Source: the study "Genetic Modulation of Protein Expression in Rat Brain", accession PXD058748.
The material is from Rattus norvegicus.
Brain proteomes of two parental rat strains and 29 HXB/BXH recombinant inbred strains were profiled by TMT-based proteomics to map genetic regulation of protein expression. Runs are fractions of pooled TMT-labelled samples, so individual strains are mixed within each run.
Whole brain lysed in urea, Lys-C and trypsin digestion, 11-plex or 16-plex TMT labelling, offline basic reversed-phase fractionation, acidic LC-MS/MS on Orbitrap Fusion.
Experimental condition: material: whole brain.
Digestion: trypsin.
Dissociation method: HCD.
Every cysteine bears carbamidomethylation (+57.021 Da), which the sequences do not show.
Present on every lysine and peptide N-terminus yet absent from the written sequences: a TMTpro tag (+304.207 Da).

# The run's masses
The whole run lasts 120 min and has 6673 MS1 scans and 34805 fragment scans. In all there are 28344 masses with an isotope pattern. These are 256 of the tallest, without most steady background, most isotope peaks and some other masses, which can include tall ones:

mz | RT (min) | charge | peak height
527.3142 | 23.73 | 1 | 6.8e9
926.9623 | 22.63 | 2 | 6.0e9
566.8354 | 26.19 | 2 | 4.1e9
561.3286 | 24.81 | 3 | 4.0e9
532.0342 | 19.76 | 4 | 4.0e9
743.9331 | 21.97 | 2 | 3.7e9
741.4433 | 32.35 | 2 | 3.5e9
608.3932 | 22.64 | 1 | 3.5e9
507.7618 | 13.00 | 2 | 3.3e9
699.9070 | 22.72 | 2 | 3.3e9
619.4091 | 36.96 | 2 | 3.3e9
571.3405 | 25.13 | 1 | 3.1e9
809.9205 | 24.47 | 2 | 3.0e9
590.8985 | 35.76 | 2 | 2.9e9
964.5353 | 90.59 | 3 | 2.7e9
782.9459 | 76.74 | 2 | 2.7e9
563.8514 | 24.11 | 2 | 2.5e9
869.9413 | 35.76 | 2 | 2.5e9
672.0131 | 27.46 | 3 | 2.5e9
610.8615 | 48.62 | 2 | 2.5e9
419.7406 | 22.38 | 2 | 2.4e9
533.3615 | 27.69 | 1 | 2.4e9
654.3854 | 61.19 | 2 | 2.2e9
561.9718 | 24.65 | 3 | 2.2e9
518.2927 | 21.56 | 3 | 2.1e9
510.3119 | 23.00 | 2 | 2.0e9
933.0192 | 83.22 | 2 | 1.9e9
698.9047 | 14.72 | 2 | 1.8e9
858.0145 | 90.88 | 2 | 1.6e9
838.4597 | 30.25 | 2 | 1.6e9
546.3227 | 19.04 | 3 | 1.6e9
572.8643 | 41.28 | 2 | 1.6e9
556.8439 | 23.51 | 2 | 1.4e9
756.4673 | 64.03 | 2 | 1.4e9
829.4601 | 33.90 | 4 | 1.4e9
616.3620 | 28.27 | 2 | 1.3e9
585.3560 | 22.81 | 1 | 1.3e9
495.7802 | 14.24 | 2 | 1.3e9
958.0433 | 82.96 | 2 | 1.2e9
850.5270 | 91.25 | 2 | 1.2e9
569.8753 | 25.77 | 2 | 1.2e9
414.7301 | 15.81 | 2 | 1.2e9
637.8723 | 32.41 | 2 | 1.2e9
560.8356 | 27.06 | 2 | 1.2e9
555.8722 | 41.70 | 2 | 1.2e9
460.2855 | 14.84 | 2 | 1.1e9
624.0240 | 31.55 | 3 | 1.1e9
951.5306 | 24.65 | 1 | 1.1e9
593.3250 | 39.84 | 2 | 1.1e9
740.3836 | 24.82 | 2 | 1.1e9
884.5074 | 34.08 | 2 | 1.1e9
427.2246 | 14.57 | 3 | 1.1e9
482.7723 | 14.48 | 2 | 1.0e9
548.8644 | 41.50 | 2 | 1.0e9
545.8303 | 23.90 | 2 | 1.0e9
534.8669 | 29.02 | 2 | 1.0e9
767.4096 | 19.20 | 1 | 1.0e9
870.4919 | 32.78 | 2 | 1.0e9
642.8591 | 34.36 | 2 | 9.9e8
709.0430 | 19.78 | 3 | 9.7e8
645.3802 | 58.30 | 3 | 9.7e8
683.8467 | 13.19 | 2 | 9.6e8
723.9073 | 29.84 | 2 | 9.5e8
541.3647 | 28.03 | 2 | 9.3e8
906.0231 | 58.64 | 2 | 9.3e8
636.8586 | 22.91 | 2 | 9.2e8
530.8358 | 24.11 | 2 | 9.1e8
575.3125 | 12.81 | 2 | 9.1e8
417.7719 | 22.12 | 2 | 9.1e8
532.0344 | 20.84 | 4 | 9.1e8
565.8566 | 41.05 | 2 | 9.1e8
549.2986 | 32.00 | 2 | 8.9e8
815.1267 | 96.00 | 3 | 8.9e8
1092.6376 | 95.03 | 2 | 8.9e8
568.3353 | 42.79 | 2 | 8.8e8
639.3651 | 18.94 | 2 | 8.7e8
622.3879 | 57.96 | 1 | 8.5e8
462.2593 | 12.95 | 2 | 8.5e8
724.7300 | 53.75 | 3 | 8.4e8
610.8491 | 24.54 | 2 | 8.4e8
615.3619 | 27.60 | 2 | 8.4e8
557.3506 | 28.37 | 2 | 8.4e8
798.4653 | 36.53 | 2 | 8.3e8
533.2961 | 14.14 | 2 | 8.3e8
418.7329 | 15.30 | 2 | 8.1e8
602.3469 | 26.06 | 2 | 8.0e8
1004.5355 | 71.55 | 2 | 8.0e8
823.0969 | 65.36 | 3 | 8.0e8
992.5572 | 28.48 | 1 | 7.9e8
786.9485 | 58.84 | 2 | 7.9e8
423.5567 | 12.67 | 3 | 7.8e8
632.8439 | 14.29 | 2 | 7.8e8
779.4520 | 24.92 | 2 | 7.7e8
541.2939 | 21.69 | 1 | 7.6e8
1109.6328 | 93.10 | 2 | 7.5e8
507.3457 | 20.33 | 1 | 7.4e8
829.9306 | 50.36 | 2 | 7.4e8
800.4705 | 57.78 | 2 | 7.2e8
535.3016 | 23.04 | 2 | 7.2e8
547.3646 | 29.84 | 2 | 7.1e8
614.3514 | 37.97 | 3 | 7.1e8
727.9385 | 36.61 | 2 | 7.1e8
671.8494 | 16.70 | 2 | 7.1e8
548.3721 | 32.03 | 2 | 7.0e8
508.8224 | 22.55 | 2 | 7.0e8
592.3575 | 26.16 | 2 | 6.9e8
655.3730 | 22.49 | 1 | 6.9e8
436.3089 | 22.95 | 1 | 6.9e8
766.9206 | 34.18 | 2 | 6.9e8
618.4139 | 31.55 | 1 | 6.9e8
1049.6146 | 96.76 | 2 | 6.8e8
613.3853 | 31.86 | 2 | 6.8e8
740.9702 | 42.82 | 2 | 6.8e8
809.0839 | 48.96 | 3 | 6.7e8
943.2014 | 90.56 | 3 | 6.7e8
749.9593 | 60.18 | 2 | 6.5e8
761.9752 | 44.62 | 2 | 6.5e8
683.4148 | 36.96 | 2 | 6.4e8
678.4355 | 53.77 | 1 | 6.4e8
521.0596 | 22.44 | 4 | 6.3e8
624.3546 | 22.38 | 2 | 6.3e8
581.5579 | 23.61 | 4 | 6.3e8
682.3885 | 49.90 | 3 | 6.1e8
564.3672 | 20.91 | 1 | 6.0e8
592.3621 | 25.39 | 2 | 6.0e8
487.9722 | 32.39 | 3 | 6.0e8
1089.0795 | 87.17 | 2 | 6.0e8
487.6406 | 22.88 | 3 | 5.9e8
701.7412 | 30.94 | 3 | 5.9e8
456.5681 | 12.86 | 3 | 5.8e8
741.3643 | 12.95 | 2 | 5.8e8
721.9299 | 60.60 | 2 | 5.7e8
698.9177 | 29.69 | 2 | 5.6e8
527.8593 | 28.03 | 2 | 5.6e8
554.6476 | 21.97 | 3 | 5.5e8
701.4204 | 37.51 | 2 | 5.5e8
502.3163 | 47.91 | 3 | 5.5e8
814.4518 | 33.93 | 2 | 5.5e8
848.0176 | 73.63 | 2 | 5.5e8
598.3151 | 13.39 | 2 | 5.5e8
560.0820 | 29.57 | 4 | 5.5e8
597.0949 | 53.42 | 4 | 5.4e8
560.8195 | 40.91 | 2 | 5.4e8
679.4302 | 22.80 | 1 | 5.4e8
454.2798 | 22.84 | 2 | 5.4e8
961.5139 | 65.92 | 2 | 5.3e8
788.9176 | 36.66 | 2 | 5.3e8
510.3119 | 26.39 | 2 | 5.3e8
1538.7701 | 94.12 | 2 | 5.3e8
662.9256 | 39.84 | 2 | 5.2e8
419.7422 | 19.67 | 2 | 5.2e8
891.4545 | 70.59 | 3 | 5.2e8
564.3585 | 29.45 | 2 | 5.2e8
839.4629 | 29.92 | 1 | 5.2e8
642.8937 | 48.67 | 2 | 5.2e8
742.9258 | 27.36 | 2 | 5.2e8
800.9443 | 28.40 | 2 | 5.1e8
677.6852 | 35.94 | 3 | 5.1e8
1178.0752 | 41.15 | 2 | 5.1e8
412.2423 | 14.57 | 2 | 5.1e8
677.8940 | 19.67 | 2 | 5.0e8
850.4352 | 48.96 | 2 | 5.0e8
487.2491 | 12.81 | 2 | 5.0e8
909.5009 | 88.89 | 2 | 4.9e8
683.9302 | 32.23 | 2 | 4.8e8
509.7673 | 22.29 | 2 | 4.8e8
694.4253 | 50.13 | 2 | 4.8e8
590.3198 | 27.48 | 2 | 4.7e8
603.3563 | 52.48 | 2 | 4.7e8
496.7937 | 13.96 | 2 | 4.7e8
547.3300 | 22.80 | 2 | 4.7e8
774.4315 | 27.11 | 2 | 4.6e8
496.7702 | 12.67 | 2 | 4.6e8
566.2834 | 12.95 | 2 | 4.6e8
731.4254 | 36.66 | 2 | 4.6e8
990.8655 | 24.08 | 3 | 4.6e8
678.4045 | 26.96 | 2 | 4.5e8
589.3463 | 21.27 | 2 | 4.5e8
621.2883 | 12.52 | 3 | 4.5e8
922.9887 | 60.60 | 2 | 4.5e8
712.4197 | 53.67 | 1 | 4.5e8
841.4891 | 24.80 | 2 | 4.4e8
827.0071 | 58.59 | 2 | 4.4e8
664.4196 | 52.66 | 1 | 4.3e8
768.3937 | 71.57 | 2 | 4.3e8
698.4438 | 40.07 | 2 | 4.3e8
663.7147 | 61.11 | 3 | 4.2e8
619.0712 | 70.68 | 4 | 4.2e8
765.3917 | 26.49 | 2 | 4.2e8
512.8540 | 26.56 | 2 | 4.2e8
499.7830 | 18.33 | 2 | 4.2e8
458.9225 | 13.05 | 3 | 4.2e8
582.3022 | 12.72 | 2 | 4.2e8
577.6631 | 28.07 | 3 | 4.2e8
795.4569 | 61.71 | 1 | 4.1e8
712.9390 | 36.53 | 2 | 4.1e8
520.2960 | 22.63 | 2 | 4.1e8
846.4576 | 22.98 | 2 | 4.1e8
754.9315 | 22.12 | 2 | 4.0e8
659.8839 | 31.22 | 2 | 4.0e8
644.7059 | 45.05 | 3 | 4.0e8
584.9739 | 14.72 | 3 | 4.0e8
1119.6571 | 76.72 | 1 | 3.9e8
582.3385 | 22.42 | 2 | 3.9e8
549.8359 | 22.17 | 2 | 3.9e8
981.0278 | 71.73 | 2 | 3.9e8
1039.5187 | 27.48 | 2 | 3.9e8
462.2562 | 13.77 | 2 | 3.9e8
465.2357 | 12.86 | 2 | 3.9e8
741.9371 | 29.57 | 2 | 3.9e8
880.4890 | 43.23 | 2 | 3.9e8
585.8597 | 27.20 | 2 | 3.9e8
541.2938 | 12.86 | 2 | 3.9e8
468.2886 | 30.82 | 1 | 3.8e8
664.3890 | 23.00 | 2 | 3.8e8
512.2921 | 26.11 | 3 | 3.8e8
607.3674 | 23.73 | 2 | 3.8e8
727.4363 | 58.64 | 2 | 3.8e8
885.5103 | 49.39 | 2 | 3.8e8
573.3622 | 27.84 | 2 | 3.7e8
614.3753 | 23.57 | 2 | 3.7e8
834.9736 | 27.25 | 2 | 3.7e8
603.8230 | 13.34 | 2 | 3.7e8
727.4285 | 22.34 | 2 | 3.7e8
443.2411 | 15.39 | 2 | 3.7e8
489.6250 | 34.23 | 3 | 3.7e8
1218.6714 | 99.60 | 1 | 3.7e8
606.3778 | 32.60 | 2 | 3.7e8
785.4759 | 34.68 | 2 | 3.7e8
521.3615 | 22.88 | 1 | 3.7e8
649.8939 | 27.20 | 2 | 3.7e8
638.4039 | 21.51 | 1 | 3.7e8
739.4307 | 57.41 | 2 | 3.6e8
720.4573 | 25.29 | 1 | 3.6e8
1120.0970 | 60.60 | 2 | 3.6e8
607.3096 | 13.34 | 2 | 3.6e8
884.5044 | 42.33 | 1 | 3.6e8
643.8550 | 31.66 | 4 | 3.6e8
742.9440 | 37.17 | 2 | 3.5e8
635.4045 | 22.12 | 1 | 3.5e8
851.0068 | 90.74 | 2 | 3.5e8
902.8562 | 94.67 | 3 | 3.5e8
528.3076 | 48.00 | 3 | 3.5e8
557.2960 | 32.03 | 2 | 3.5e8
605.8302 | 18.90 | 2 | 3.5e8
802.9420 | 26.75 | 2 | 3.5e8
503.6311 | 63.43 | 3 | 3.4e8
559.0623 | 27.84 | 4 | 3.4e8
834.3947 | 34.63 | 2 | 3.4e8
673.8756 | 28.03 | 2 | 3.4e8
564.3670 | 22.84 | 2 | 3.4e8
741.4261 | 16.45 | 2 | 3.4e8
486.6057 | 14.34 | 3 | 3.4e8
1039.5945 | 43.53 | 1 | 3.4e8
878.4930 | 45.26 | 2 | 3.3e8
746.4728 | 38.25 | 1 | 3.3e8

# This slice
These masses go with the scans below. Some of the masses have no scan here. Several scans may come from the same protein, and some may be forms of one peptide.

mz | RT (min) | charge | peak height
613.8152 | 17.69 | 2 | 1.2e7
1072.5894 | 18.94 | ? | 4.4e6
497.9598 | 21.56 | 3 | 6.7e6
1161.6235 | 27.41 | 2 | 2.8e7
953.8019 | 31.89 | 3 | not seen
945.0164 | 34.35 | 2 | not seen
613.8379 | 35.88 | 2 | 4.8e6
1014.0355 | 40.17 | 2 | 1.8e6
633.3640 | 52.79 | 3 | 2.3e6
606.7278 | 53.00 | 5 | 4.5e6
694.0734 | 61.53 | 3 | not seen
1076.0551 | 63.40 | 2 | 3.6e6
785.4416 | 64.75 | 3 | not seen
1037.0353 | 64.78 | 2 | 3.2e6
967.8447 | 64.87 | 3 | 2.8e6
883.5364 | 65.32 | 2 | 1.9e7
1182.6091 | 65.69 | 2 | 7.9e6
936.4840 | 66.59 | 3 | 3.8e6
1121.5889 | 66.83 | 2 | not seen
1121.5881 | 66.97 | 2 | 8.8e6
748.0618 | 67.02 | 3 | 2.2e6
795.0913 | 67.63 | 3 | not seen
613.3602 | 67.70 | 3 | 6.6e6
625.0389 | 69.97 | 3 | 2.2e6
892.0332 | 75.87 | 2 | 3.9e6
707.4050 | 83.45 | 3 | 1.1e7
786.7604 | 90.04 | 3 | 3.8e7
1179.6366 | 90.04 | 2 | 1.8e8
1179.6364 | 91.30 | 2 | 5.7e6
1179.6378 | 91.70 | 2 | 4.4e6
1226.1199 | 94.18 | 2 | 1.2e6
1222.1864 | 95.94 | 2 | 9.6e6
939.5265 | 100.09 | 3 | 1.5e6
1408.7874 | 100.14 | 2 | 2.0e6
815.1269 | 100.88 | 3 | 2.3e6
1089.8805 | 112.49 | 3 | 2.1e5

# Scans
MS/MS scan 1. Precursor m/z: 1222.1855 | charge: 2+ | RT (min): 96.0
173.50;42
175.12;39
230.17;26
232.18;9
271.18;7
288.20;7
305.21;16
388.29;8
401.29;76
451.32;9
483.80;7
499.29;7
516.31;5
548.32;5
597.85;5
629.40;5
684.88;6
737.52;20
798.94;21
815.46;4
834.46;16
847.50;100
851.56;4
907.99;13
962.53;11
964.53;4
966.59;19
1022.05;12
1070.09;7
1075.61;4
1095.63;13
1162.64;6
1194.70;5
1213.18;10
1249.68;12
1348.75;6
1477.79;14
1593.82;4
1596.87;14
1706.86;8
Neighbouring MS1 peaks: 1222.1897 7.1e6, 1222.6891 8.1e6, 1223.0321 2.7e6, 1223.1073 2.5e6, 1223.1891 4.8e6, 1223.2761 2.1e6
Shortlist: {"KNDEVSSLDAFLDLIR": "99%"}
From: Excitatory amino acid transporter 2 (Slc1a2, P31596)
Peak labels:
y7	847.50
y3	401.29
y1	175.12
b9^2	798.94
b1	737.52
b3	966.59
b10^2	834.46
cleaved tag	305.21
y13	1477.79
b9	1596.87
b4	1095.63
b11^2	907.99
b13^2	1022.05
y11	1249.68
y8	962.53
precursor-18^2	1213.18
y15	1706.86
y2-17	271.18
y4-17	499.29
y2	288.20
y12	1348.75
y10	1162.64
y4	516.31
y5	629.40
b5	1194.70
y9	1075.61
b12^2	964.53
b2	851.56

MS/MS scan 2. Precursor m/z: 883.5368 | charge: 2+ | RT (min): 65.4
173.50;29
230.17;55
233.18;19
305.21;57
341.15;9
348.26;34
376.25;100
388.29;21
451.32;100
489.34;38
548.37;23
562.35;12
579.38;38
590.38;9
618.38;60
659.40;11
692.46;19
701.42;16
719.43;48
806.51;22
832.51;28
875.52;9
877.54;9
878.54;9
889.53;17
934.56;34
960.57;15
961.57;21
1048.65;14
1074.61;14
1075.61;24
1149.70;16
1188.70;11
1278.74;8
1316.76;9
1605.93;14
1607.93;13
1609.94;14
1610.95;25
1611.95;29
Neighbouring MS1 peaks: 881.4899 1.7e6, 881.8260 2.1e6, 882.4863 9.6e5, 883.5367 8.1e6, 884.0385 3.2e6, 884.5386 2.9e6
Shortlist: {"ALETIGANLQK": "99%"}
From: Regulatory associated protein of MTOR, complex 1 (Rptor, D3ZDU2)
Peak labels:
b1	376.25
y1	451.32
b3	618.38
cleaved tag	305.21
b4	719.43
b2	489.34
y2	579.38
a1	348.26
y6	934.56
b5	832.51
y4	806.51
y3	692.46
b6	889.53
b4-18	701.42
b7	960.57
b8	1074.61
y2-17	562.35
y5 M+1	878.54
a3	590.38
y5	877.54

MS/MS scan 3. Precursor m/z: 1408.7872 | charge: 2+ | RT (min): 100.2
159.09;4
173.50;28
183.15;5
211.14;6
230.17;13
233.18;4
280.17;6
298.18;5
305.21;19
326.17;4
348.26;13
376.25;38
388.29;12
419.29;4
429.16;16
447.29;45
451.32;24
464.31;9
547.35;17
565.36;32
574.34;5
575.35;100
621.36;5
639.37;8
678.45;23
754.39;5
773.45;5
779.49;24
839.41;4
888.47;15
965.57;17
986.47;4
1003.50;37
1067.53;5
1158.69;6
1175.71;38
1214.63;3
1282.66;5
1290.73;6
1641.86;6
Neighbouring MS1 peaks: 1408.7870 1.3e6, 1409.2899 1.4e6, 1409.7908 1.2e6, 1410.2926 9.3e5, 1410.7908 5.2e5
Shortlist: {"AAQPTDDPLSLLDPLWTLNK": "99%"}
From: Tyrosine-protein phosphatase non-receptor type 23 (Ptpn23, F1M951)
Peak labels:
b3	575.35
b2	447.29
b1	376.25
y7	1175.71
b7	1003.50
y2	565.36
y4	779.49
y1	451.32
y3	678.45
cleaved tag	305.21
a3	547.35
y5	965.57
int. PTDD	429.16
b6	888.47
a1	348.26
int. PLSLLD	639.37
b13	1641.86
int. PLS-18	280.17
int. PL	211.14
y8	1290.73
y7-17	1158.69
b10-18	1282.66
int. PL-28	183.15
int. PLS	298.18
b5	773.45
int. DPL	326.17
a2	419.29
imm W	159.09
b7-17	986.47

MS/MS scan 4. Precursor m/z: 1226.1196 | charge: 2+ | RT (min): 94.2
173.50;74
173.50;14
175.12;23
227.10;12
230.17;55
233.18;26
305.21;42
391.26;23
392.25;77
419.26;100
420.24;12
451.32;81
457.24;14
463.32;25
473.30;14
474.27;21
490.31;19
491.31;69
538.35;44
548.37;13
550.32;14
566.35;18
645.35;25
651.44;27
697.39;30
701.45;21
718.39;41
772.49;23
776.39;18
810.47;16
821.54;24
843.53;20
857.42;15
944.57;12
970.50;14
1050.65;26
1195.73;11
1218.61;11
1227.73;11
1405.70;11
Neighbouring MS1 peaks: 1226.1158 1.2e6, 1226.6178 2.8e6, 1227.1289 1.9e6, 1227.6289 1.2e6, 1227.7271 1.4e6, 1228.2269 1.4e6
Shortlist: {"NPEMVTAWQGLSDMLPTTR": "90%"}
From: Regulatory associated protein of MTOR, complex 1 (Rptor, D3ZDU2)
Peak labels:
b1	419.26
cleaved tag	305.21
y6	718.39
b3	645.35
a1	391.26
y1	175.12
y4	474.27
b4	776.39
y4-17	457.24
y11	1218.61

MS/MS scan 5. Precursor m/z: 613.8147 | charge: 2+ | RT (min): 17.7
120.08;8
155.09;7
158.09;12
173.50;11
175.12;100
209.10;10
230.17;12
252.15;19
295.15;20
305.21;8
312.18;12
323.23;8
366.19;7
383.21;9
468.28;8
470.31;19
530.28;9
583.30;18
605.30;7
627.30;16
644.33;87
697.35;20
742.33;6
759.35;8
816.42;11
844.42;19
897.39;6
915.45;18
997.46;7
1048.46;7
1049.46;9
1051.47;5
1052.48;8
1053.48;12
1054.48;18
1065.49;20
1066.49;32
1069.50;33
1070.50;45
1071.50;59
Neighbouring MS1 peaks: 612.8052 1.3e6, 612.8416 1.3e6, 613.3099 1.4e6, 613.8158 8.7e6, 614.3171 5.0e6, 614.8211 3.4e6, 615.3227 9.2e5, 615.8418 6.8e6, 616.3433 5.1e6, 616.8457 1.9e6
Shortlist: {"YDNFAHR": "99%"}
From: Nipsnap homolog 3A (C. elegans) (Nipsnap3b, A0A8I6G695)
Peak labels:
y1	175.12
y5	644.33
y2-17	295.15
b3	697.35
b4	844.42
b5	915.45
b2	583.30
y5-17	627.30
y1-17	158.09
y2	312.18
a4	816.42
int. AH	209.10
y3	383.21
y4	530.28
b1	468.28
imm F	120.08
cleaved tag	305.21
y6	759.35
y3-17	366.19
precursor-17^2	605.30
y6-17	742.33

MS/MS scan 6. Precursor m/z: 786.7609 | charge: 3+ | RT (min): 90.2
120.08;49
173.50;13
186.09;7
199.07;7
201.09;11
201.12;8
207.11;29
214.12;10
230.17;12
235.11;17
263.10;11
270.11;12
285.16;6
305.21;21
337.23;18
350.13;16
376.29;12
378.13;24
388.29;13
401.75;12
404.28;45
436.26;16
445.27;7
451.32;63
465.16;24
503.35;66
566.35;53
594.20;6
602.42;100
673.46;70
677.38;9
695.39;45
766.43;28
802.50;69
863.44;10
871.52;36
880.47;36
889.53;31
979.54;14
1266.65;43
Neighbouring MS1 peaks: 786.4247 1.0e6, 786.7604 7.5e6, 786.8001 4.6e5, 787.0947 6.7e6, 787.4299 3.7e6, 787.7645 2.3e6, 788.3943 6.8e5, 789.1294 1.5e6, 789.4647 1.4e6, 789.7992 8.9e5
Shortlist: {"VVVAESFDDIVNAEDK": "99%"}
From: Protein disulfide-isomerase A3 (Pdia3, P11598)
Peak labels:
b3	602.42
b4	673.46
b5	802.50
b2	503.35
y1	451.32
y2	566.35
imm F	120.08
y3	695.39
b1	404.28
b9	1266.65
b6-18	871.52
y5	880.47
b6	889.53
int. SF-28	207.11
y4	766.43
int. SFDD	465.16
int. FDD	378.13
cleaved tag	305.21
int. SF	235.11
int. SFD	350.13
y6	979.54
a1	376.29
int. AE	201.09
int. FD	263.10
int. VN	214.12
y5-17	863.44
y3-18	677.38
int. NA	186.09
int. VNA	285.16

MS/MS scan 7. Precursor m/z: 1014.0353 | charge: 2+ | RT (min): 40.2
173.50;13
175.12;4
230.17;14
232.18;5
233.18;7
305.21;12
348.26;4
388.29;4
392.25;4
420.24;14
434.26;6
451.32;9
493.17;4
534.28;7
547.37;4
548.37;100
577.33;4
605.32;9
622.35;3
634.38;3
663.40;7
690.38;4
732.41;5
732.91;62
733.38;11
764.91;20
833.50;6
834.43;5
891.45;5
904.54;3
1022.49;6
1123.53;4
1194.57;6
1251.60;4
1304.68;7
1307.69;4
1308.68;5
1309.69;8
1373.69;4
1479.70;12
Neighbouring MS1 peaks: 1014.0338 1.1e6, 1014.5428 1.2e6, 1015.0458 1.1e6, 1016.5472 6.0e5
Shortlist: {"DNAQTGMTAGLDPK": "99%"}
From: LIM domain-containing protein 1 (Limd1, B5DEH0)
Peak labels:
y2	548.37
b1	420.24
cleaved tag	305.21
b12	1479.70
b4	733.38
y1	451.32
b3	605.32
b2	534.28
y3	663.40
b7	1022.49
y5	833.50
b9	1194.57
b5	834.43
b6	891.45
a1	392.25
a3	577.33
b8	1123.53
b10	1251.60
y6	904.54

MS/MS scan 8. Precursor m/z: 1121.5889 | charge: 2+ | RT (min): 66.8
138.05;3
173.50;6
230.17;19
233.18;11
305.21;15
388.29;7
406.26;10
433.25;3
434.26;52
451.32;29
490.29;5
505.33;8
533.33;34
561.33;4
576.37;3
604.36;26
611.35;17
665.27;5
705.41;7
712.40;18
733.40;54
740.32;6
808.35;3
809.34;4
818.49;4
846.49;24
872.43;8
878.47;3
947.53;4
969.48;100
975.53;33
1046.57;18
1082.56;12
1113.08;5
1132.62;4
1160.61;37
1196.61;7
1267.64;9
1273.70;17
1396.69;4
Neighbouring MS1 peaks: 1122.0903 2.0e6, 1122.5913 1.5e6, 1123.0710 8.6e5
Shortlist: {"EVAELEANLPCTCK": "99%"}
From: NEDD8-conjugating enzyme UBE2F (Ube2f, Q5U203)
Peak labels:
y5	969.48
b4	733.40
b1	434.26
b8	1160.61
b2	533.33
b6	975.53
y1	451.32
b3	604.36
b5	846.49
b7	1046.57
y3	712.40
y2	611.35
b9	1273.70
cleaved tag	305.21
y6	1082.56
a1	406.26
y8	1267.64
y4	872.43
a2	505.33
a4	705.41
y7	1196.61
precursor-17^2	1113.08
a8	1132.62
a5	818.49
a6	947.53
y9	1396.69
a3	576.37

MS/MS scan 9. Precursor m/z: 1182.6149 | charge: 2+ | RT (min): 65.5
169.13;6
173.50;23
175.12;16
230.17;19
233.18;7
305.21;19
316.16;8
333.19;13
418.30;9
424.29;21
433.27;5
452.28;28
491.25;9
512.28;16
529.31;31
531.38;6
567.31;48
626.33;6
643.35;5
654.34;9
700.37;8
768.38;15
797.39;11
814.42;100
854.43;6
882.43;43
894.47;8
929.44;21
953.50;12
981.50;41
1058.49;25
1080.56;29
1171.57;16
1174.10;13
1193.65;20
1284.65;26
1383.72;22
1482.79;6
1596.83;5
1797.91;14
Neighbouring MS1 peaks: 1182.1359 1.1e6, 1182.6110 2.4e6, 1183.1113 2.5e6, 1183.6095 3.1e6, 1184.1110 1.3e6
Shortlist: {"FDSNNVVLIEDNGNPVGTR": "90%"}
From: Large ribosomal subunit protein uL14m (Mrpl14, Q7M0E7)
Peak labels:
y8	814.42
b2	567.31
b5	882.43
b6	981.50
y5	529.31
b7	1080.56
b1	452.28
y12	1284.65
y10	1058.49
y13	1383.72
y9	929.44
a1	424.29
b8	1193.65
cleaved tag	305.21
y11	1171.57
y1	175.12
y5-17	512.28
b4	768.38
y17	1797.91
y3	333.19
precursor-17^2	1174.10
a6	953.50
y8-17	797.39
b3	654.34
y3-17	316.16
y7	700.37
a5	854.43
y6-17	626.33
y14	1482.79
y6	643.35
y15	1596.83

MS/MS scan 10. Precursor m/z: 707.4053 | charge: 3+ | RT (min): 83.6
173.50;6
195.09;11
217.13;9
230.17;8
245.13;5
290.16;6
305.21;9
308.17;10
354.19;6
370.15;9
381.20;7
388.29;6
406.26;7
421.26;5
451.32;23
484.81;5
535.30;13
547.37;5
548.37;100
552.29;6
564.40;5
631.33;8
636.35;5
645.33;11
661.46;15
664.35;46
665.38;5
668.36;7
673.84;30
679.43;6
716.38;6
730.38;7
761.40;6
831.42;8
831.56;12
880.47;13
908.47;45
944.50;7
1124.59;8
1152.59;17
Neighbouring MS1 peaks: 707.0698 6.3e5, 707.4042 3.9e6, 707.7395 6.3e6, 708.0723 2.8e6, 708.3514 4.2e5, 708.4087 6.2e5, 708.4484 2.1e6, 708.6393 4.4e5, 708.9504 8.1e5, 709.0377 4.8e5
Shortlist: {"EGDEILDVNGIPIK": "90%"}
From: PDZ domain-containing protein 2 (Pdzd2, Q9QZR8)
Peak labels:
y1	451.32
y3	661.46
y5	831.56
cleaved tag	305.21
a1	406.26
y2-17	547.37
y2	564.40
Apparently also in the isolation window: DTFYIFNHVDIK, 3+, precursor 707.39. Ions: b3 668.36, y3 679.43, b4 831.42, b5 944.50

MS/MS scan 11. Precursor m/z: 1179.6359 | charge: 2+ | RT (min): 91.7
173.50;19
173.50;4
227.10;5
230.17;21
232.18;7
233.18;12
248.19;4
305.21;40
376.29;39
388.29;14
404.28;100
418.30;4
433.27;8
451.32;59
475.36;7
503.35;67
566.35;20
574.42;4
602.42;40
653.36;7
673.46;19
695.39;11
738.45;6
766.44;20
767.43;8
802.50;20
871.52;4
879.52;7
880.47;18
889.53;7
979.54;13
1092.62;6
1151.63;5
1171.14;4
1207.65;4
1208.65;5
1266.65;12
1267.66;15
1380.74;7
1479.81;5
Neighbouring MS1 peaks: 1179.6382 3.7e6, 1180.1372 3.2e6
Same neutral mass as scan 6, in a different charge state. Recurring here: scan 6's b5, b6, b9, y1, y2, y3, y5 and y6.
Shortlist: {"VVVAESFDDIVNAEDK": "99%"}
From: Protein disulfide-isomerase A3 (Pdia3, P11598)
Peak labels:
b1	404.28
b2	503.35
y1	451.32
cleaved tag	305.21
b3	602.42
a1	376.29
b5	802.50
y2	566.35
b4	673.46
y5	880.47
b9 M+1	1267.66
y6	979.54
b9	1266.65
y3	695.39
a2	475.36
b6	889.53
y7	1092.62
b8	1151.63
y8 M+1	1208.65
a3	574.42
b6-18	871.52
y8	1207.65

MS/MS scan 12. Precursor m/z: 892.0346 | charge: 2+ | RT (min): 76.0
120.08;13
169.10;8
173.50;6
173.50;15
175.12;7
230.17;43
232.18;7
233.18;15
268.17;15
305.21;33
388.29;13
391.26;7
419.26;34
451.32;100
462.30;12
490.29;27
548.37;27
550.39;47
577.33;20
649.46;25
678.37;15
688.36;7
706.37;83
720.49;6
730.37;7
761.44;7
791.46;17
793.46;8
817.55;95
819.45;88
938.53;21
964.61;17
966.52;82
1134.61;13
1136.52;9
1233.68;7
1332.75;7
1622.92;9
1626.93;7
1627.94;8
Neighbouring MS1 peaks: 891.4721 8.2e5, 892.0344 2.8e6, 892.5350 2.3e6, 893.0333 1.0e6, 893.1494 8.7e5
Shortlist: {"NASELFPAVVK": "99%"}
From: a variant or close relative of AP-3 complex subunit beta (Ap3b2, A0ABK0LB40)
Peak labels:
y1	451.32
y5	817.55
b5	819.45
b4	706.37
b6	966.52
y2	550.39
b1	419.26
cleaved tag	305.21
b2	490.29
y3	649.46
a6	938.53
b3	577.33
y6	964.61
a5	791.46
int. PAV	268.17
a4	678.37
b8	1134.61
imm F	120.08
a2	462.30
int. PA	169.10
b9	1233.68
b4-18	688.36
b10	1332.75
a1	391.26
y4	720.49

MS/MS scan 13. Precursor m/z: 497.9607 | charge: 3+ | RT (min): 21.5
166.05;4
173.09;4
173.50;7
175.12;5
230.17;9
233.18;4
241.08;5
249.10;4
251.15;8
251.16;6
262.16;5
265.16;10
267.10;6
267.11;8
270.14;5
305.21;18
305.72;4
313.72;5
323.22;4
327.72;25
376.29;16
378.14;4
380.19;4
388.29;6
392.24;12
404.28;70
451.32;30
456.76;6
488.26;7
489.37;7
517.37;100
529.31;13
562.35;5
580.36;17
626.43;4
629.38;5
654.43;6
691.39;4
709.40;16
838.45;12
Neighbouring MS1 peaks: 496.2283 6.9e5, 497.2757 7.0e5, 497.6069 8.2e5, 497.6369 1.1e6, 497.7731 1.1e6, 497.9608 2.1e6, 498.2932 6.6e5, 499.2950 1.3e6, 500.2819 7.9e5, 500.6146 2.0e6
Shortlist: {"VLHEEEK": "99%"}
From: G protein pathway suppressor 2 (Gps2, A0A8I6GLY5)
Peak labels:
b2	517.37
b1	404.28
y1	451.32
b3^2	327.72
cleaved tag	305.21
y2	580.36
y3	709.40
a1	376.29
b4^2	392.24
y4	838.45
int. HE	267.11
int. LH	251.15
y5^2	488.26
a2	489.37
b3	654.43
b5^2	456.76
y2-18	562.35
y3-18	691.39
a3	626.43
int. HE-18	249.10
int. LHE	380.19

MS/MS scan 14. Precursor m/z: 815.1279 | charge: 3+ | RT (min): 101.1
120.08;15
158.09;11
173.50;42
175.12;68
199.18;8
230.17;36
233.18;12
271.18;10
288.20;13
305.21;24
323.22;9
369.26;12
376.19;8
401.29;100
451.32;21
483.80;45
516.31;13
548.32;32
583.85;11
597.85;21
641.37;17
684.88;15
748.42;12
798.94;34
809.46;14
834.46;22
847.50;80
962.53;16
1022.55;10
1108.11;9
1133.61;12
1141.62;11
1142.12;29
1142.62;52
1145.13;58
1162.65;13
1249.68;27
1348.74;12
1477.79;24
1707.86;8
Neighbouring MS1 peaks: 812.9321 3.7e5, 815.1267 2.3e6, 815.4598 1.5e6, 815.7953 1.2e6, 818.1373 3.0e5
Same neutral mass as scan 1, in a different charge state, but 5 min later. The peaks in common include that scan's y3, y4, y7, y8, y10, y11, y12 and y13.
Shortlist: {"KNDEVSSLDAFLDLIR": "99%"}
From: Excitatory amino acid transporter 2 (Slc1a2, P31596)
Peak labels:
y3	401.29
y7	847.50
y1	175.12
b3^2	483.80
b9^2	798.94
b4^2	548.32
y11	1249.68
cleaved tag	305.21
y13	1477.79
b10^2	834.46
b5^2	597.85
b6^2	641.37
y8	962.53
b7^2	684.88
imm F	120.08
precursor-17^3	809.46
y4	516.31
y10	1162.65
y2	288.20
y12	1348.74
b1^2	369.26
y1-17	158.09
y2-17	271.18
int. FLD	376.19

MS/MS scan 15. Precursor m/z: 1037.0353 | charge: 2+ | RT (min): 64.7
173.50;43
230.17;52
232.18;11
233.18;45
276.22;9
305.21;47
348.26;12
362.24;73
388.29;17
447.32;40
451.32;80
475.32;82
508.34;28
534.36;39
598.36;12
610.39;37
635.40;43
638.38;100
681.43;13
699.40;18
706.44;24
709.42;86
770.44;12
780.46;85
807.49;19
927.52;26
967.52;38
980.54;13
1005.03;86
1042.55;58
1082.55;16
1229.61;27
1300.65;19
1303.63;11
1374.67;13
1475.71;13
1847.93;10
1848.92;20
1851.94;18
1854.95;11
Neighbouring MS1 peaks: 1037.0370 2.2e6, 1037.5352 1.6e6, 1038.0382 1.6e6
Shortlist: {"GLYAAFDCTATM(ox)K": "99%"}
From: Pyruvate carboxylase, mitochondrial (Pc, P52873)
Peak labels:
b3	638.38
precursor-64^2	1005.03
b4	709.42
b5	780.46
b2	475.32
y1	451.32
b1	362.24
b7	1042.55
cleaved tag	305.21
y3-64	635.40
a2	447.32
y2-64	534.36
y6-64	967.52
a3	610.39
y8-64	1229.61
b6	927.52
y4-64	706.44
y5-64	807.49
y9-64	1300.65
y3	699.40
y7-64	1082.55
a4	681.43
b11	1475.71
b10	1374.67
y4	770.44
y2	598.36
b9	1303.63

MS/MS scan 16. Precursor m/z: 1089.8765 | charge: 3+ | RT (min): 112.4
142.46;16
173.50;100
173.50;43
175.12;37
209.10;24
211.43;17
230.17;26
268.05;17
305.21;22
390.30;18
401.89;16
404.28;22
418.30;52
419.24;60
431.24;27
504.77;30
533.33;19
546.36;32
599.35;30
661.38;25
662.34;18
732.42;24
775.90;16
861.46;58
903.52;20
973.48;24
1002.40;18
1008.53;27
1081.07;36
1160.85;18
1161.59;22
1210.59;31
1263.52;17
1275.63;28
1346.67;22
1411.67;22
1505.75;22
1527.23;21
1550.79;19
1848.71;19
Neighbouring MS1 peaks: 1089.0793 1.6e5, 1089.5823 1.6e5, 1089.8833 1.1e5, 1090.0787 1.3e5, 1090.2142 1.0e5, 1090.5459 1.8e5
Shortlist: {"VEQAEFSDLNLVAHANGGFSVDM(ox)EVLR": "90%"}
From: Synapsin-1 (Syn1, P09951)
Peak labels:
b5	861.46
y1	175.12
b8	1210.59
y5-64	599.35
y12-64	1275.63
b6	1008.53
b3	661.38
b4	732.42
cleaved tag	305.21
y11-64	1161.59
y13-64	1346.67
b1	404.28
b11	1550.79
b2	533.33

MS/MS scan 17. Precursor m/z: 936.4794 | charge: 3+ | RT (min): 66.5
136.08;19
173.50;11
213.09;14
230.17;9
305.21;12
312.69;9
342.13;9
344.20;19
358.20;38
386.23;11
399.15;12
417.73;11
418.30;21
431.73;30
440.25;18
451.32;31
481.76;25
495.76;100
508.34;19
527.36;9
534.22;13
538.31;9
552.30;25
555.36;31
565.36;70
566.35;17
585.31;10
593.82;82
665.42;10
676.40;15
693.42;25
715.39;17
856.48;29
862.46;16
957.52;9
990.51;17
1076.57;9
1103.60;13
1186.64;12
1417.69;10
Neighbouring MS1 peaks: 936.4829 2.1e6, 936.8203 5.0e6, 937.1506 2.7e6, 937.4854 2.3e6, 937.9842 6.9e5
Shortlist: {"LHCFQLTVSPDEGYYQGGK": "99%"}
From: NEDD8-conjugating enzyme UBE2F (Ube2f, Q5U203)
Peak labels:
b5^2	495.76
b7-18^2	593.82
y3	565.36
b3^2	358.20
b2	555.36
y1	451.32
b4^2	431.73
y5	856.48
y4	693.42
b6^2	552.30
b1	418.30
imm Y	136.08
y2	508.34
b3	715.39
b5	990.51
b4	862.46
y4-17	676.40
int. PD	213.09
b6	1103.60
cleaved tag	305.21
b7-18	1186.64
int. PDEG	399.15
y10	1417.69
a2	527.36
int. PDE	342.13
y7	1076.57

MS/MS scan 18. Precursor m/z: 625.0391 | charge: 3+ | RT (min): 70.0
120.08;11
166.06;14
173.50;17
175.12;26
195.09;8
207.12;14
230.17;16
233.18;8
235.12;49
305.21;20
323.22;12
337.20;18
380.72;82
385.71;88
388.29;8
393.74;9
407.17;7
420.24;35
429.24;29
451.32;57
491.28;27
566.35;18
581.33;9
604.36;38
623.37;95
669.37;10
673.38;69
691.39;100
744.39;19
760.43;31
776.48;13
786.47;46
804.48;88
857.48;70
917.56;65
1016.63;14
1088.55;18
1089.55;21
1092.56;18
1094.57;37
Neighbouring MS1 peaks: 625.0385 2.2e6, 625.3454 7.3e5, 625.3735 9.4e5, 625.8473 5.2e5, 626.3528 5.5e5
Shortlist: {"DALSILVPHGDK": "99%"}
From: Folliculin interacting protein 1 (Fnip1, A0A8I6A2V5)
Peak labels:
b4	691.39
y3	623.37
b5	804.48
y4^2	380.72
y5	857.48
b4-18	673.38
b6	917.56
y1	451.32
int. PH	235.12
b5-18	786.47
b3	604.36
b1	420.24
y4	760.43
y5^2	429.24
b2	491.28
cleaved tag	305.21
y2	566.35
b7	1016.63
int. PH-28	207.12
a5	776.48
int. HG	195.09
int. PHGD	407.17

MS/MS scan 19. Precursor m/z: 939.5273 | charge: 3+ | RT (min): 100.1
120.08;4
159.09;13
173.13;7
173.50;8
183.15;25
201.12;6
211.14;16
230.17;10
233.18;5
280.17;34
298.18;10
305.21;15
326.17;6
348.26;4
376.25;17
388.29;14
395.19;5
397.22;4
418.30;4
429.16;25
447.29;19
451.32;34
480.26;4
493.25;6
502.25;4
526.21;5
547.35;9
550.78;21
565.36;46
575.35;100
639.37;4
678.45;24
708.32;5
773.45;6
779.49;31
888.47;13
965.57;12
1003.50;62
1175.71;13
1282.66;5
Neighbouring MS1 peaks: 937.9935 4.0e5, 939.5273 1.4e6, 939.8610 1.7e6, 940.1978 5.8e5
Same neutral mass as scan 3, at another charge and at about the same time. Recurring here: scan 3's b6, b7, y1, y2, y3, y4, y5 and y7.
Shortlist: {"AAQPTDDPLSLLDPLWTLNK": "99%"}
From: Tyrosine-protein phosphatase non-receptor type 23 (Ptpn23, F1M951)
Peak labels:
b3	575.35
b7	1003.50
y2	565.36
int. PLS-18	280.17
y1	451.32
y4	779.49
int. PTDD	429.16
int. PL-28	183.15
y3	678.45
b2	447.29
b1	376.25
int. PL	211.14
cleaved tag	305.21
y7	1175.71
b6	888.47
imm W	159.09
y5	965.57
int. PLS	298.18
a3	547.35
int. LS-28	173.13
int. DPL	326.17
b5	773.45
int. LS	201.12
int. PTDDP	526.21
b10-18	1282.66
int. PLW	397.22
int. PLSLLD	639.37
a1	348.26

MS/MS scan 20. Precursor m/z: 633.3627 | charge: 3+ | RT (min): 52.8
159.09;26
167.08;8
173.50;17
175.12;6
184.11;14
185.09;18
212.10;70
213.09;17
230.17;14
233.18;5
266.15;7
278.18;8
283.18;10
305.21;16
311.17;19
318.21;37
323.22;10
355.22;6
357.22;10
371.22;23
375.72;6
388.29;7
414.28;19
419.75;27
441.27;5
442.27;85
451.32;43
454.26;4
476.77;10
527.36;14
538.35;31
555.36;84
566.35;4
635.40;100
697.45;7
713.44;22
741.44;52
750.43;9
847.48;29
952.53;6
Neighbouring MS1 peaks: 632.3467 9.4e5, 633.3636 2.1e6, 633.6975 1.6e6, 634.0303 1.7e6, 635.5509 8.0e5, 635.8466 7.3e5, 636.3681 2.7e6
Shortlist: {"HIWPNVPDPSK": "99%"}
From: Interleukin-6 receptor subunit beta (Il6st, P40190)
Peak labels:
y3	635.40
b1	442.27
b2	555.36
int. PN	212.10
b3	741.44
y1	451.32
y3^2	318.21
y2	538.35
y5	847.48
b4^2	419.75
imm W	159.09
b3^2	371.22
a3	713.44
int. PNV	311.17
a1	414.28
int. PS	185.09
int. PD	213.09
cleaved tag	305.21
int. PN-28	184.11
a2	527.36
b5^2	476.77
y4	750.43
int. PS-18	167.08
b2^2	278.18
y4^2	375.72
b5	952.53

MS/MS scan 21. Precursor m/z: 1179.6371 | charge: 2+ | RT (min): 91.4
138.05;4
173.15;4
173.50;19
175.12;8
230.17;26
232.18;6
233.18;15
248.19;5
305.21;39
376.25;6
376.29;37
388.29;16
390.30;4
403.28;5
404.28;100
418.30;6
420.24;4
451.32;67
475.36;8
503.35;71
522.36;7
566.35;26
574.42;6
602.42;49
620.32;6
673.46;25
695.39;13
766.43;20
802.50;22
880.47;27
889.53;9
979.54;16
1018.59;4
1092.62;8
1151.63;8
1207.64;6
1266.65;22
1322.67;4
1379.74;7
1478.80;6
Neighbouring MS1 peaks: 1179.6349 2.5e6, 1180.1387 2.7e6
Same neutral mass as scan 6, at another charge. Recurring here: that scan's b6, b9, y1, y2, y3, y4, y5 and y6.
Shortlist: {"VVVAESFDDIVNAEDK": "99%"}
From: Protein disulfide-isomerase A3 (Pdia3, P11598)
Peak labels:
b1	404.28
b2	503.35
y1	451.32
b3	602.42
cleaved tag	305.21
a1	376.29
y5	880.47
y2	566.35
b4	673.46
b9	1266.65
b5	802.50
y4	766.43
y6	979.54
y3	695.39
b6	889.53
b8	1151.63
y7	1092.62
a2	475.36
b10	1379.74
b11	1478.80
a3	574.42
y8	1207.64
y9	1322.67
b7-18	1018.59

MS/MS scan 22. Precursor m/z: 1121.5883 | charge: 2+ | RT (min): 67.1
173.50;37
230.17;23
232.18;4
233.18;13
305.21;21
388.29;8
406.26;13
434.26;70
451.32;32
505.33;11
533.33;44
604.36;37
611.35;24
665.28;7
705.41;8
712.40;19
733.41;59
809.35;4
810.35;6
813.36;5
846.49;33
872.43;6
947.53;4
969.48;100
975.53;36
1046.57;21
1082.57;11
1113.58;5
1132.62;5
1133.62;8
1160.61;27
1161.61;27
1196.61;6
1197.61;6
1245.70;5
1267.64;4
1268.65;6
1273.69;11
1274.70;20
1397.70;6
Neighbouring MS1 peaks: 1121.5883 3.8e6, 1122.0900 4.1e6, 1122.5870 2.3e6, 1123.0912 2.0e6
Same precursor as scan 8 and at about the same time. The peaks in common include scan 8's y1, y2, y3, y4, y5, y6, y7 and y8.
Shortlist: {"EVAELEANLPCTCK": "99%"}
From: NEDD8-conjugating enzyme UBE2F (Ube2f, Q5U203)
Peak labels:
y5	969.48
b1	434.26
b4	733.41
b2	533.33
b3	604.36
b6	975.53
b5	846.49
y1	451.32
b8 M+1	1161.61
b8	1160.61
y2	611.35
b7	1046.57
cleaved tag	305.21
y3	712.40
a1	406.26
y6	1082.57
a2	505.33
b9	1273.69
a4	705.41
y8 M+1	1268.65
y7 M+1	1197.61
y4	872.43
y7	1196.61
a8	1132.62
a9	1245.70
y8	1267.64
a6	947.53

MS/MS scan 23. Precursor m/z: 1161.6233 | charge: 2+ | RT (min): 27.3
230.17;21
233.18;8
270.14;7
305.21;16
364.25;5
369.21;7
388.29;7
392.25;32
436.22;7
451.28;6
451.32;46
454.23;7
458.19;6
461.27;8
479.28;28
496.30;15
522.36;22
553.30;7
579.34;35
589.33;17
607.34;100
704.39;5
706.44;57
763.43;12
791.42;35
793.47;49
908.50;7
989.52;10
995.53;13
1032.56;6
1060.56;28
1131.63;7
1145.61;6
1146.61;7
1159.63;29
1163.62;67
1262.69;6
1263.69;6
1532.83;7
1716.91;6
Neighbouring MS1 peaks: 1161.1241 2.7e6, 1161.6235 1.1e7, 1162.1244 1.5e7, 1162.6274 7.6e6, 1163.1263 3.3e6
Shortlist: {"SSQPSPTAVPASDSPSAK": "99%"}
From: MAP7 domain-containing protein 1 (Map7d1, A0A8I5ZM56)
Peak labels:
b3	607.34
y9	1163.62
y4	706.44
y5	793.47
y1	451.32
b5	791.42
a3	579.34
b1	392.25
b9	1159.63
b2	479.28
b8	1060.56
y2	522.36
b3-18	589.33
cleaved tag	305.21
y7	995.53
a5	763.43
b7	989.52
b2-18	461.27
int. PSPTA	454.23
a9	1131.63
int. PTA	270.14
y6	908.50
int. PTAV	369.21
int. PSPTAV	553.30
y9-18 M+1	1146.61
y9-18	1145.61
a8	1032.56
y10 M+1	1263.69
int. PASDS	458.19
y10	1262.69
a2	451.28
b4	704.39
a1	364.25

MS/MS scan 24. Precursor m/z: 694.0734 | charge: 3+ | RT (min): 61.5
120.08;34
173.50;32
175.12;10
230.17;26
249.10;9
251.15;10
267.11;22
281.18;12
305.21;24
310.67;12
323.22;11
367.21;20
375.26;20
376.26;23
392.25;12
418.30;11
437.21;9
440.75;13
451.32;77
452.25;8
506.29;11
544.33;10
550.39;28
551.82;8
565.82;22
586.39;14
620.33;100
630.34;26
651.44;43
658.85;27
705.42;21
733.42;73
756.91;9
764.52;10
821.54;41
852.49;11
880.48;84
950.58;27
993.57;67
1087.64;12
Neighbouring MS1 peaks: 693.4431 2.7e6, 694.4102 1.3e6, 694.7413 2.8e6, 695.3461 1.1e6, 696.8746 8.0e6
Shortlist: {"SNNIFLHEGLTVK": "99%"}
From: Serine/threonine-protein kinase A-Raf (Araf, P14056) (or a close relative)
Peak labels:
b3	620.33
b5	880.48
y1	451.32
b4	733.42
b6	993.57
y3	651.44
y5	821.54
imm F	120.08
y2	550.39
b9^2	658.85
y6	950.58
b8^2	630.34
cleaved tag	305.21
b7^2	565.82
int. HE	267.11
a4	705.42
y7	1087.64
b1	392.25
b2	506.29
a5	852.49
y7^2	544.33
y4	764.52
int. LH	251.15
int. HE-18	249.10
b11-18^2	756.91
int. LHEG	437.21

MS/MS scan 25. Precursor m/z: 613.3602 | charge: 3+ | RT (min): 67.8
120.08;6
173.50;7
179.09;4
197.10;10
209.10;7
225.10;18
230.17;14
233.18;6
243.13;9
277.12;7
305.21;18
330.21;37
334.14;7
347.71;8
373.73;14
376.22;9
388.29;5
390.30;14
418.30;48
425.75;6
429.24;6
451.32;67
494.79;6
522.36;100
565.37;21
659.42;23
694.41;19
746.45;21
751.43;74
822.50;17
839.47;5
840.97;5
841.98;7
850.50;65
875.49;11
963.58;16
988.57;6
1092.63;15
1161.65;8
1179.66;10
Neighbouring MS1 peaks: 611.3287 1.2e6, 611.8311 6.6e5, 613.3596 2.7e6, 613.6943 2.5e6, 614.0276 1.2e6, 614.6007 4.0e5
Shortlist: {"IFEGVLESHAK": "90%"}
Peak labels:
y2	522.36
b4	751.43
y1	451.32
b5	850.50
b1	418.30
y3^2	330.21
y3	659.42
y4	746.45
b2	565.37
b3	694.41
cleaved tag	305.21
int. SH	225.10
a5	822.50
b6	963.58
b7	1092.63
y4^2	373.73
a1	390.30
y5	875.49
int. SH-28	197.10
b8	1179.66
int. LE	243.13
b8-18	1161.65
int. HA	209.10
int. FEG	334.14
int. FE	277.12
y5-18^2	429.24
imm F	120.08
y6	988.57
y6^2	494.79

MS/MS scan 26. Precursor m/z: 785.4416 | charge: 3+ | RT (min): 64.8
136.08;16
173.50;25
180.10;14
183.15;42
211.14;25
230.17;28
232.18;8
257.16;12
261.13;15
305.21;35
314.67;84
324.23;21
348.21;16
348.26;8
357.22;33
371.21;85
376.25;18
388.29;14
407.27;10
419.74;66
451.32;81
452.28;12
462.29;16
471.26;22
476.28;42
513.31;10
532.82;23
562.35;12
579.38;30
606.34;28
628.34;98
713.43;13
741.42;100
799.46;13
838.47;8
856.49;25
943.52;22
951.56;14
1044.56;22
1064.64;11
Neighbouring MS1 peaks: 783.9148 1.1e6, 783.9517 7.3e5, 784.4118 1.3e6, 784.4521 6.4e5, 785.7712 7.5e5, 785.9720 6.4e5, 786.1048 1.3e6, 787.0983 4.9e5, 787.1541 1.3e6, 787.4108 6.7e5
Shortlist: {"AHDIPILM(ox)VTSGGYQK": "99%"}
From: Histone deacetylase 11 (Hdac11, A0ABK0KYX2)
Peak labels:
b4	741.42
b3	628.34
b4^2	371.21
b3^2	314.67
y1	451.32
b5^2	419.74
b6^2	476.28
int. IP-28	183.15
cleaved tag	305.21
y2	579.38
b8^2	606.34
int. IP	211.14
y5	856.49
b7^2	532.82
y6	943.52
y7	1044.56
int. PILM(ox)	471.26
int. IPI	324.23
b1	376.25
imm Y	136.08
int. LM(ox)	261.13
b6	951.56
a4	713.43
y4	799.46
b2^2	257.16
y2-17	562.35
b7	1064.64
b2	513.31
a1	348.26
b5	838.47

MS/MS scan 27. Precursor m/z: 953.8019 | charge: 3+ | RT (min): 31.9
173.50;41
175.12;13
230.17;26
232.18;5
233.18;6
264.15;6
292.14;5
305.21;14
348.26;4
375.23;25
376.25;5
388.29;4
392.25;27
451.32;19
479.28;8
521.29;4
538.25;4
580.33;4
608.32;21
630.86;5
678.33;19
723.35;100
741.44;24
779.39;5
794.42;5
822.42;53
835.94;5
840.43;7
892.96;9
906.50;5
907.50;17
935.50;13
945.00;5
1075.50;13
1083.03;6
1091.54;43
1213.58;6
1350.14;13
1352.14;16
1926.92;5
Shortlist: {"EEDVRPNAASPSLNPGSQESDLSR": "90%"}
From: Rho GTPase-activating protein 27 (Arhgap27, Q6TLK4)
Peak labels:
y21^2	1091.54
y3	375.23
b8^2	608.32
b3	678.33
cleaved tag	305.21
y1	175.12
y10	1075.50
b14^2	892.96
y23^2	1213.58
y21-17^2	1083.03
b13^2	835.94
b12^2	779.39
y19	1926.92
y10^2	538.25

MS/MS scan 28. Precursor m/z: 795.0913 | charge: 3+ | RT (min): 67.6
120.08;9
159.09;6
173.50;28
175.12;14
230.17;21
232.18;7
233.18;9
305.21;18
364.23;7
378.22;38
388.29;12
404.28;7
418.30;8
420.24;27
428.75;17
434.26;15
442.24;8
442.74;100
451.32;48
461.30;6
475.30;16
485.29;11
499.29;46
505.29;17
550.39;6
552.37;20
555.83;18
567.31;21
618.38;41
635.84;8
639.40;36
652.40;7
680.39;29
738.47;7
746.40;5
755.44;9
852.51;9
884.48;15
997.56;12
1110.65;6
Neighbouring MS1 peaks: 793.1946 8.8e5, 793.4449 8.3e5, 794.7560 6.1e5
Shortlist: {"EALHELLCCTNVSTK": "99%"}
From: Integrator complex subunit 4 (Ints4, A0ABK0LSN0)
Peak labels:
b5^2	442.74
y1	451.32
b6^2	499.29
b3	618.38
b4^2	378.22
y3	639.40
y2	552.37
b7^2	555.83
cleaved tag	305.21
b2	505.29
b5	884.48
b1	434.26
b6	997.56
y5	852.51
b4	755.44
b8^2	635.84
y4	738.47
b7	1110.65

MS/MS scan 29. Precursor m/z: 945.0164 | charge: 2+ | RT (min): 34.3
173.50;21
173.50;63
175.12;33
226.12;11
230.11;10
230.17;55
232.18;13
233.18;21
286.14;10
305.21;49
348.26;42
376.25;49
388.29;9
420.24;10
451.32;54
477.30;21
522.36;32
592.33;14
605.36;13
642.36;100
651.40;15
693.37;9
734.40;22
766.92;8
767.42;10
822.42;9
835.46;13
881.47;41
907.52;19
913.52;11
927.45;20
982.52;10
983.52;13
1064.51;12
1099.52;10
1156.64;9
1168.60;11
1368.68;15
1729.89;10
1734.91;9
Shortlist: {"ATQEFTANAEAK": "99%"}
From: N-acetylneuraminate lyase (Npl, Q66H59)
Peak labels:
y1	451.32
cleaved tag	305.21
b1	376.25
a1	348.26
b5	881.47
y2	522.36
b4	734.40
b2	477.30
y6	907.52
y3	651.40
b3	605.36
b6	982.52

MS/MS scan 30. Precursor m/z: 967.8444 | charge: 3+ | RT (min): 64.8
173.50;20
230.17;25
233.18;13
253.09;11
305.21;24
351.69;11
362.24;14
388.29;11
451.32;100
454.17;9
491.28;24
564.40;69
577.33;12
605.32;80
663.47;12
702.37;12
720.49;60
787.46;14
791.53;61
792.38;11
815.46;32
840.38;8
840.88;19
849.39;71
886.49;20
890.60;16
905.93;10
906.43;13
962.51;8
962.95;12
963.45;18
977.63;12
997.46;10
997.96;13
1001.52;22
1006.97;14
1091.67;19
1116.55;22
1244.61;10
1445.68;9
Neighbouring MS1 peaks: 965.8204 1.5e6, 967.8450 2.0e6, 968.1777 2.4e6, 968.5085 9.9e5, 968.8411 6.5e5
Shortlist: {"GENPLADDQSNHDINSVAGVLK": "99%"}
From: SLIT-ROBO Rho GTPase-activating protein 1 (Srgap1, F1M287)
Peak labels:
y1	451.32
b3	605.32
b13^2	849.39
y2	564.40
y5	791.53
y4	720.49
b5	815.46
cleaved tag	305.21
b2	491.28
b7	1001.52
b8	1116.55
b6	886.49
y8	1091.67
b13-17^2	840.88
b15^2 M+1	963.45
y6	890.60
a5	787.46
b1	362.24
b14^2 M+1	906.43
b16-17^2	997.96
b15^2	962.95
b4	702.37
y7	977.63
y3	663.47
a3	577.33
int. HD	253.09
b14^2	905.93
b9	1244.61
b16-18^2	997.46
b11	1445.68
int. SNHD	454.17
b13-18^2	840.38

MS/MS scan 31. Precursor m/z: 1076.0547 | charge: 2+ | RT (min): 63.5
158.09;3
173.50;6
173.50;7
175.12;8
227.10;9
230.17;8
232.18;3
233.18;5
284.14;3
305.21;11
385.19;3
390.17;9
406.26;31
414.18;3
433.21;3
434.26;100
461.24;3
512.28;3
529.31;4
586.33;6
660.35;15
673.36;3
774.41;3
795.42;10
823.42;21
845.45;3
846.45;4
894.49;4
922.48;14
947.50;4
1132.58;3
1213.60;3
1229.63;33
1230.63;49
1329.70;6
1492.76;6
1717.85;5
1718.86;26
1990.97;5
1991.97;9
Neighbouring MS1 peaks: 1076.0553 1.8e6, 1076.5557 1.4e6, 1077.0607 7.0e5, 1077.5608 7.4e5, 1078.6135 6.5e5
Shortlist: {"EPEYVPWTATSGPSGIR": "99%"}
From: Nuclear pore complex protein Nup133 (Nup133, D3Z8B2)
Peak labels:
b1	434.26
y12 M+1	1230.63
y12	1229.63
a1	406.26
b4	823.42
b3	660.35
b5	922.48
cleaved tag	305.21
a4	795.42
int. PE	227.10
int. PEY	390.17
y1	175.12
y6	586.33
y16	1717.85
a5	894.49
y5	529.31
y11	1132.58
y7	673.36
y5-17	512.28
int. PW	284.14
y8	774.41
y9	845.45
y1-17	158.09
int. PWT	385.19

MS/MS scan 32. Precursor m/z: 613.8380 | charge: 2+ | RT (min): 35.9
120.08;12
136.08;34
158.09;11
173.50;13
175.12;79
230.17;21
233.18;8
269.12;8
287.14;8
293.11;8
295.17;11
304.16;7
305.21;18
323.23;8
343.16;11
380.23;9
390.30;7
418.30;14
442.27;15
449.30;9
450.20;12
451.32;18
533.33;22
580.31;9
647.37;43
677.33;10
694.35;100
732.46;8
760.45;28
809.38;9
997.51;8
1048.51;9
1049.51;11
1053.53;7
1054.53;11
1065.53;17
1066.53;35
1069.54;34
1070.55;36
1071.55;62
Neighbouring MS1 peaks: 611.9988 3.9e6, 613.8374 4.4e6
Shortlist: {"IDNLYER": "99%"}
From: SLIT-ROBO Rho GTPase-activating protein 1 (Srgap1, F1M287)
Peak labels:
y5	694.35
y1	175.12
b3	647.37
imm Y	136.08
b4	760.45
b2	533.33
cleaved tag	305.21
b1	418.30
y3-17	450.20
int. DNL	343.16
y1-17	158.09
y5-17	677.33
y6	809.38
y4	580.31
y2-17	287.14
a4	732.46
int. YE	293.11
y2	304.16
a1	390.30

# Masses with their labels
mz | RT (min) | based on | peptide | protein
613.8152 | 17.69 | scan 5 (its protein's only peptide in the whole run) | YDNFAHR | Nipsnap3b (rests on one peptide)
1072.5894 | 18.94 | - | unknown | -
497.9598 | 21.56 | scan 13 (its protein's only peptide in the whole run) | VLHEEEK | Gps2 (rests on one peptide)
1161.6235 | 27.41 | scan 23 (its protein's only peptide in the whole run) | SSQPSPTAVPASDSPSAK | Map7d1 (rests on one peptide)
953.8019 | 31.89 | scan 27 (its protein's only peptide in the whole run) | EEDVRPNAASPSLNPGSQESDLSR | Arhgap27 (rests on one peptide)
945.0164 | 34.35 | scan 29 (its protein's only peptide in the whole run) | ATQEFTANAEAK | Npl (rests on one peptide)
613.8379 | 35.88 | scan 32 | IDNLYER | Srgap1
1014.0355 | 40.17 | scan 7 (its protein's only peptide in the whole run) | DNAQTGMTAGLDPK | Limd1 (rests on one peptide)
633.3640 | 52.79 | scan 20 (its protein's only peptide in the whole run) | HIWPNVPDPSK | Il6st (rests on one peptide)
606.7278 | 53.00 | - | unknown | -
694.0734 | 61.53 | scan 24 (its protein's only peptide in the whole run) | SNNIFLHEGLTVK | Araf (or a close relative) (rests on one peptide)
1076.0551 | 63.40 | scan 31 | EPEYVPWTATSGPSGIR | Nup133
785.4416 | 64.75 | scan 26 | AHDIPILM(ox)VTSGGYQK | Hdac11
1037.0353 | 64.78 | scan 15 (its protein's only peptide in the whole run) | GLYAAFDCTATM(ox)K | Pc (rests on one peptide)
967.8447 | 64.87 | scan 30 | GENPLADDQSNHDINSVAGVLK | Srgap1
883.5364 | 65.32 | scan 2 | ALETIGANLQK | Rptor
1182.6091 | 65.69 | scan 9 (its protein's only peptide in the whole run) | FDSNNVVLIEDNGNPVGTR | Mrpl14 (rests on one peptide)
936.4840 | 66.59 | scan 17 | LHCFQLTVSPDEGYYQGGK | Ube2f
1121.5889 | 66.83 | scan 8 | EVAELEANLPCTCK | Ube2f
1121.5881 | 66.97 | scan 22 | EVAELEANLPCTCK | Ube2f
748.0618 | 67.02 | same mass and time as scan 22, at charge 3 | EVAELEANLPCTCK | Ube2f
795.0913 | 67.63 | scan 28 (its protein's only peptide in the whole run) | EALHELLCCTNVSTK | Ints4 (rests on one peptide)
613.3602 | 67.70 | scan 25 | IFEGVLESHAK | -
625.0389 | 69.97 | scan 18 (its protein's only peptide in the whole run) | DALSILVPHGDK | Fnip1 (rests on one peptide)
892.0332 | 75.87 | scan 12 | NASELFPAVVK | a variant or close relative of Ap3b2
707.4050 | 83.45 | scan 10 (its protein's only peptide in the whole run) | EGDEILDVNGIPIK | Pdzd2 (rests on one peptide)
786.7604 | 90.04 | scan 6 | VVVAESFDDIVNAEDK | Pdia3
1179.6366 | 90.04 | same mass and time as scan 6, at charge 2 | VVVAESFDDIVNAEDK | Pdia3
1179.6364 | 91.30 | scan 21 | VVVAESFDDIVNAEDK | Pdia3
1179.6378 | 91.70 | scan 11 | VVVAESFDDIVNAEDK | Pdia3
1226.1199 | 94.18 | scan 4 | NPEMVTAWQGLSDMLPTTR | Rptor
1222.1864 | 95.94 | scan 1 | KNDEVSSLDAFLDLIR | Slc1a2
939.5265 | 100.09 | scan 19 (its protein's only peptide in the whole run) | AAQPTDDPLSLLDPLWTLNK | Ptpn23 (rests on one peptide)
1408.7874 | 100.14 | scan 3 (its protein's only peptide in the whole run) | AAQPTDDPLSLLDPLWTLNK | Ptpn23 (rests on one peptide)
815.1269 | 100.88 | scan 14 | KNDEVSSLDAFLDLIR | Slc1a2
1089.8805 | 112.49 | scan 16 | VEQAEFSDLNLVAHANGGFSVDM(ox)EVLR | Syn1

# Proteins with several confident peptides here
- Scans 2 and 4: 2 peptides of Regulatory associated protein of MTOR, complex 1 (Rptor, D3ZDU2). These scans cover residues 116-126 and 1123-1141 of its 1353 residues.
- Scans 8, 17 and 22: 2 peptides of NEDD8-conjugating enzyme UBE2F (Ube2f, Q5U203). These scans cover residues 40-53 and 62-80 of its 185 residues.
- Scans 30 and 32: 2 peptides of SLIT-ROBO Rho GTPase-activating protein 1 (Srgap1, F1M287). These scans cover residues 560-581 and 606-612 of its 1085 residues.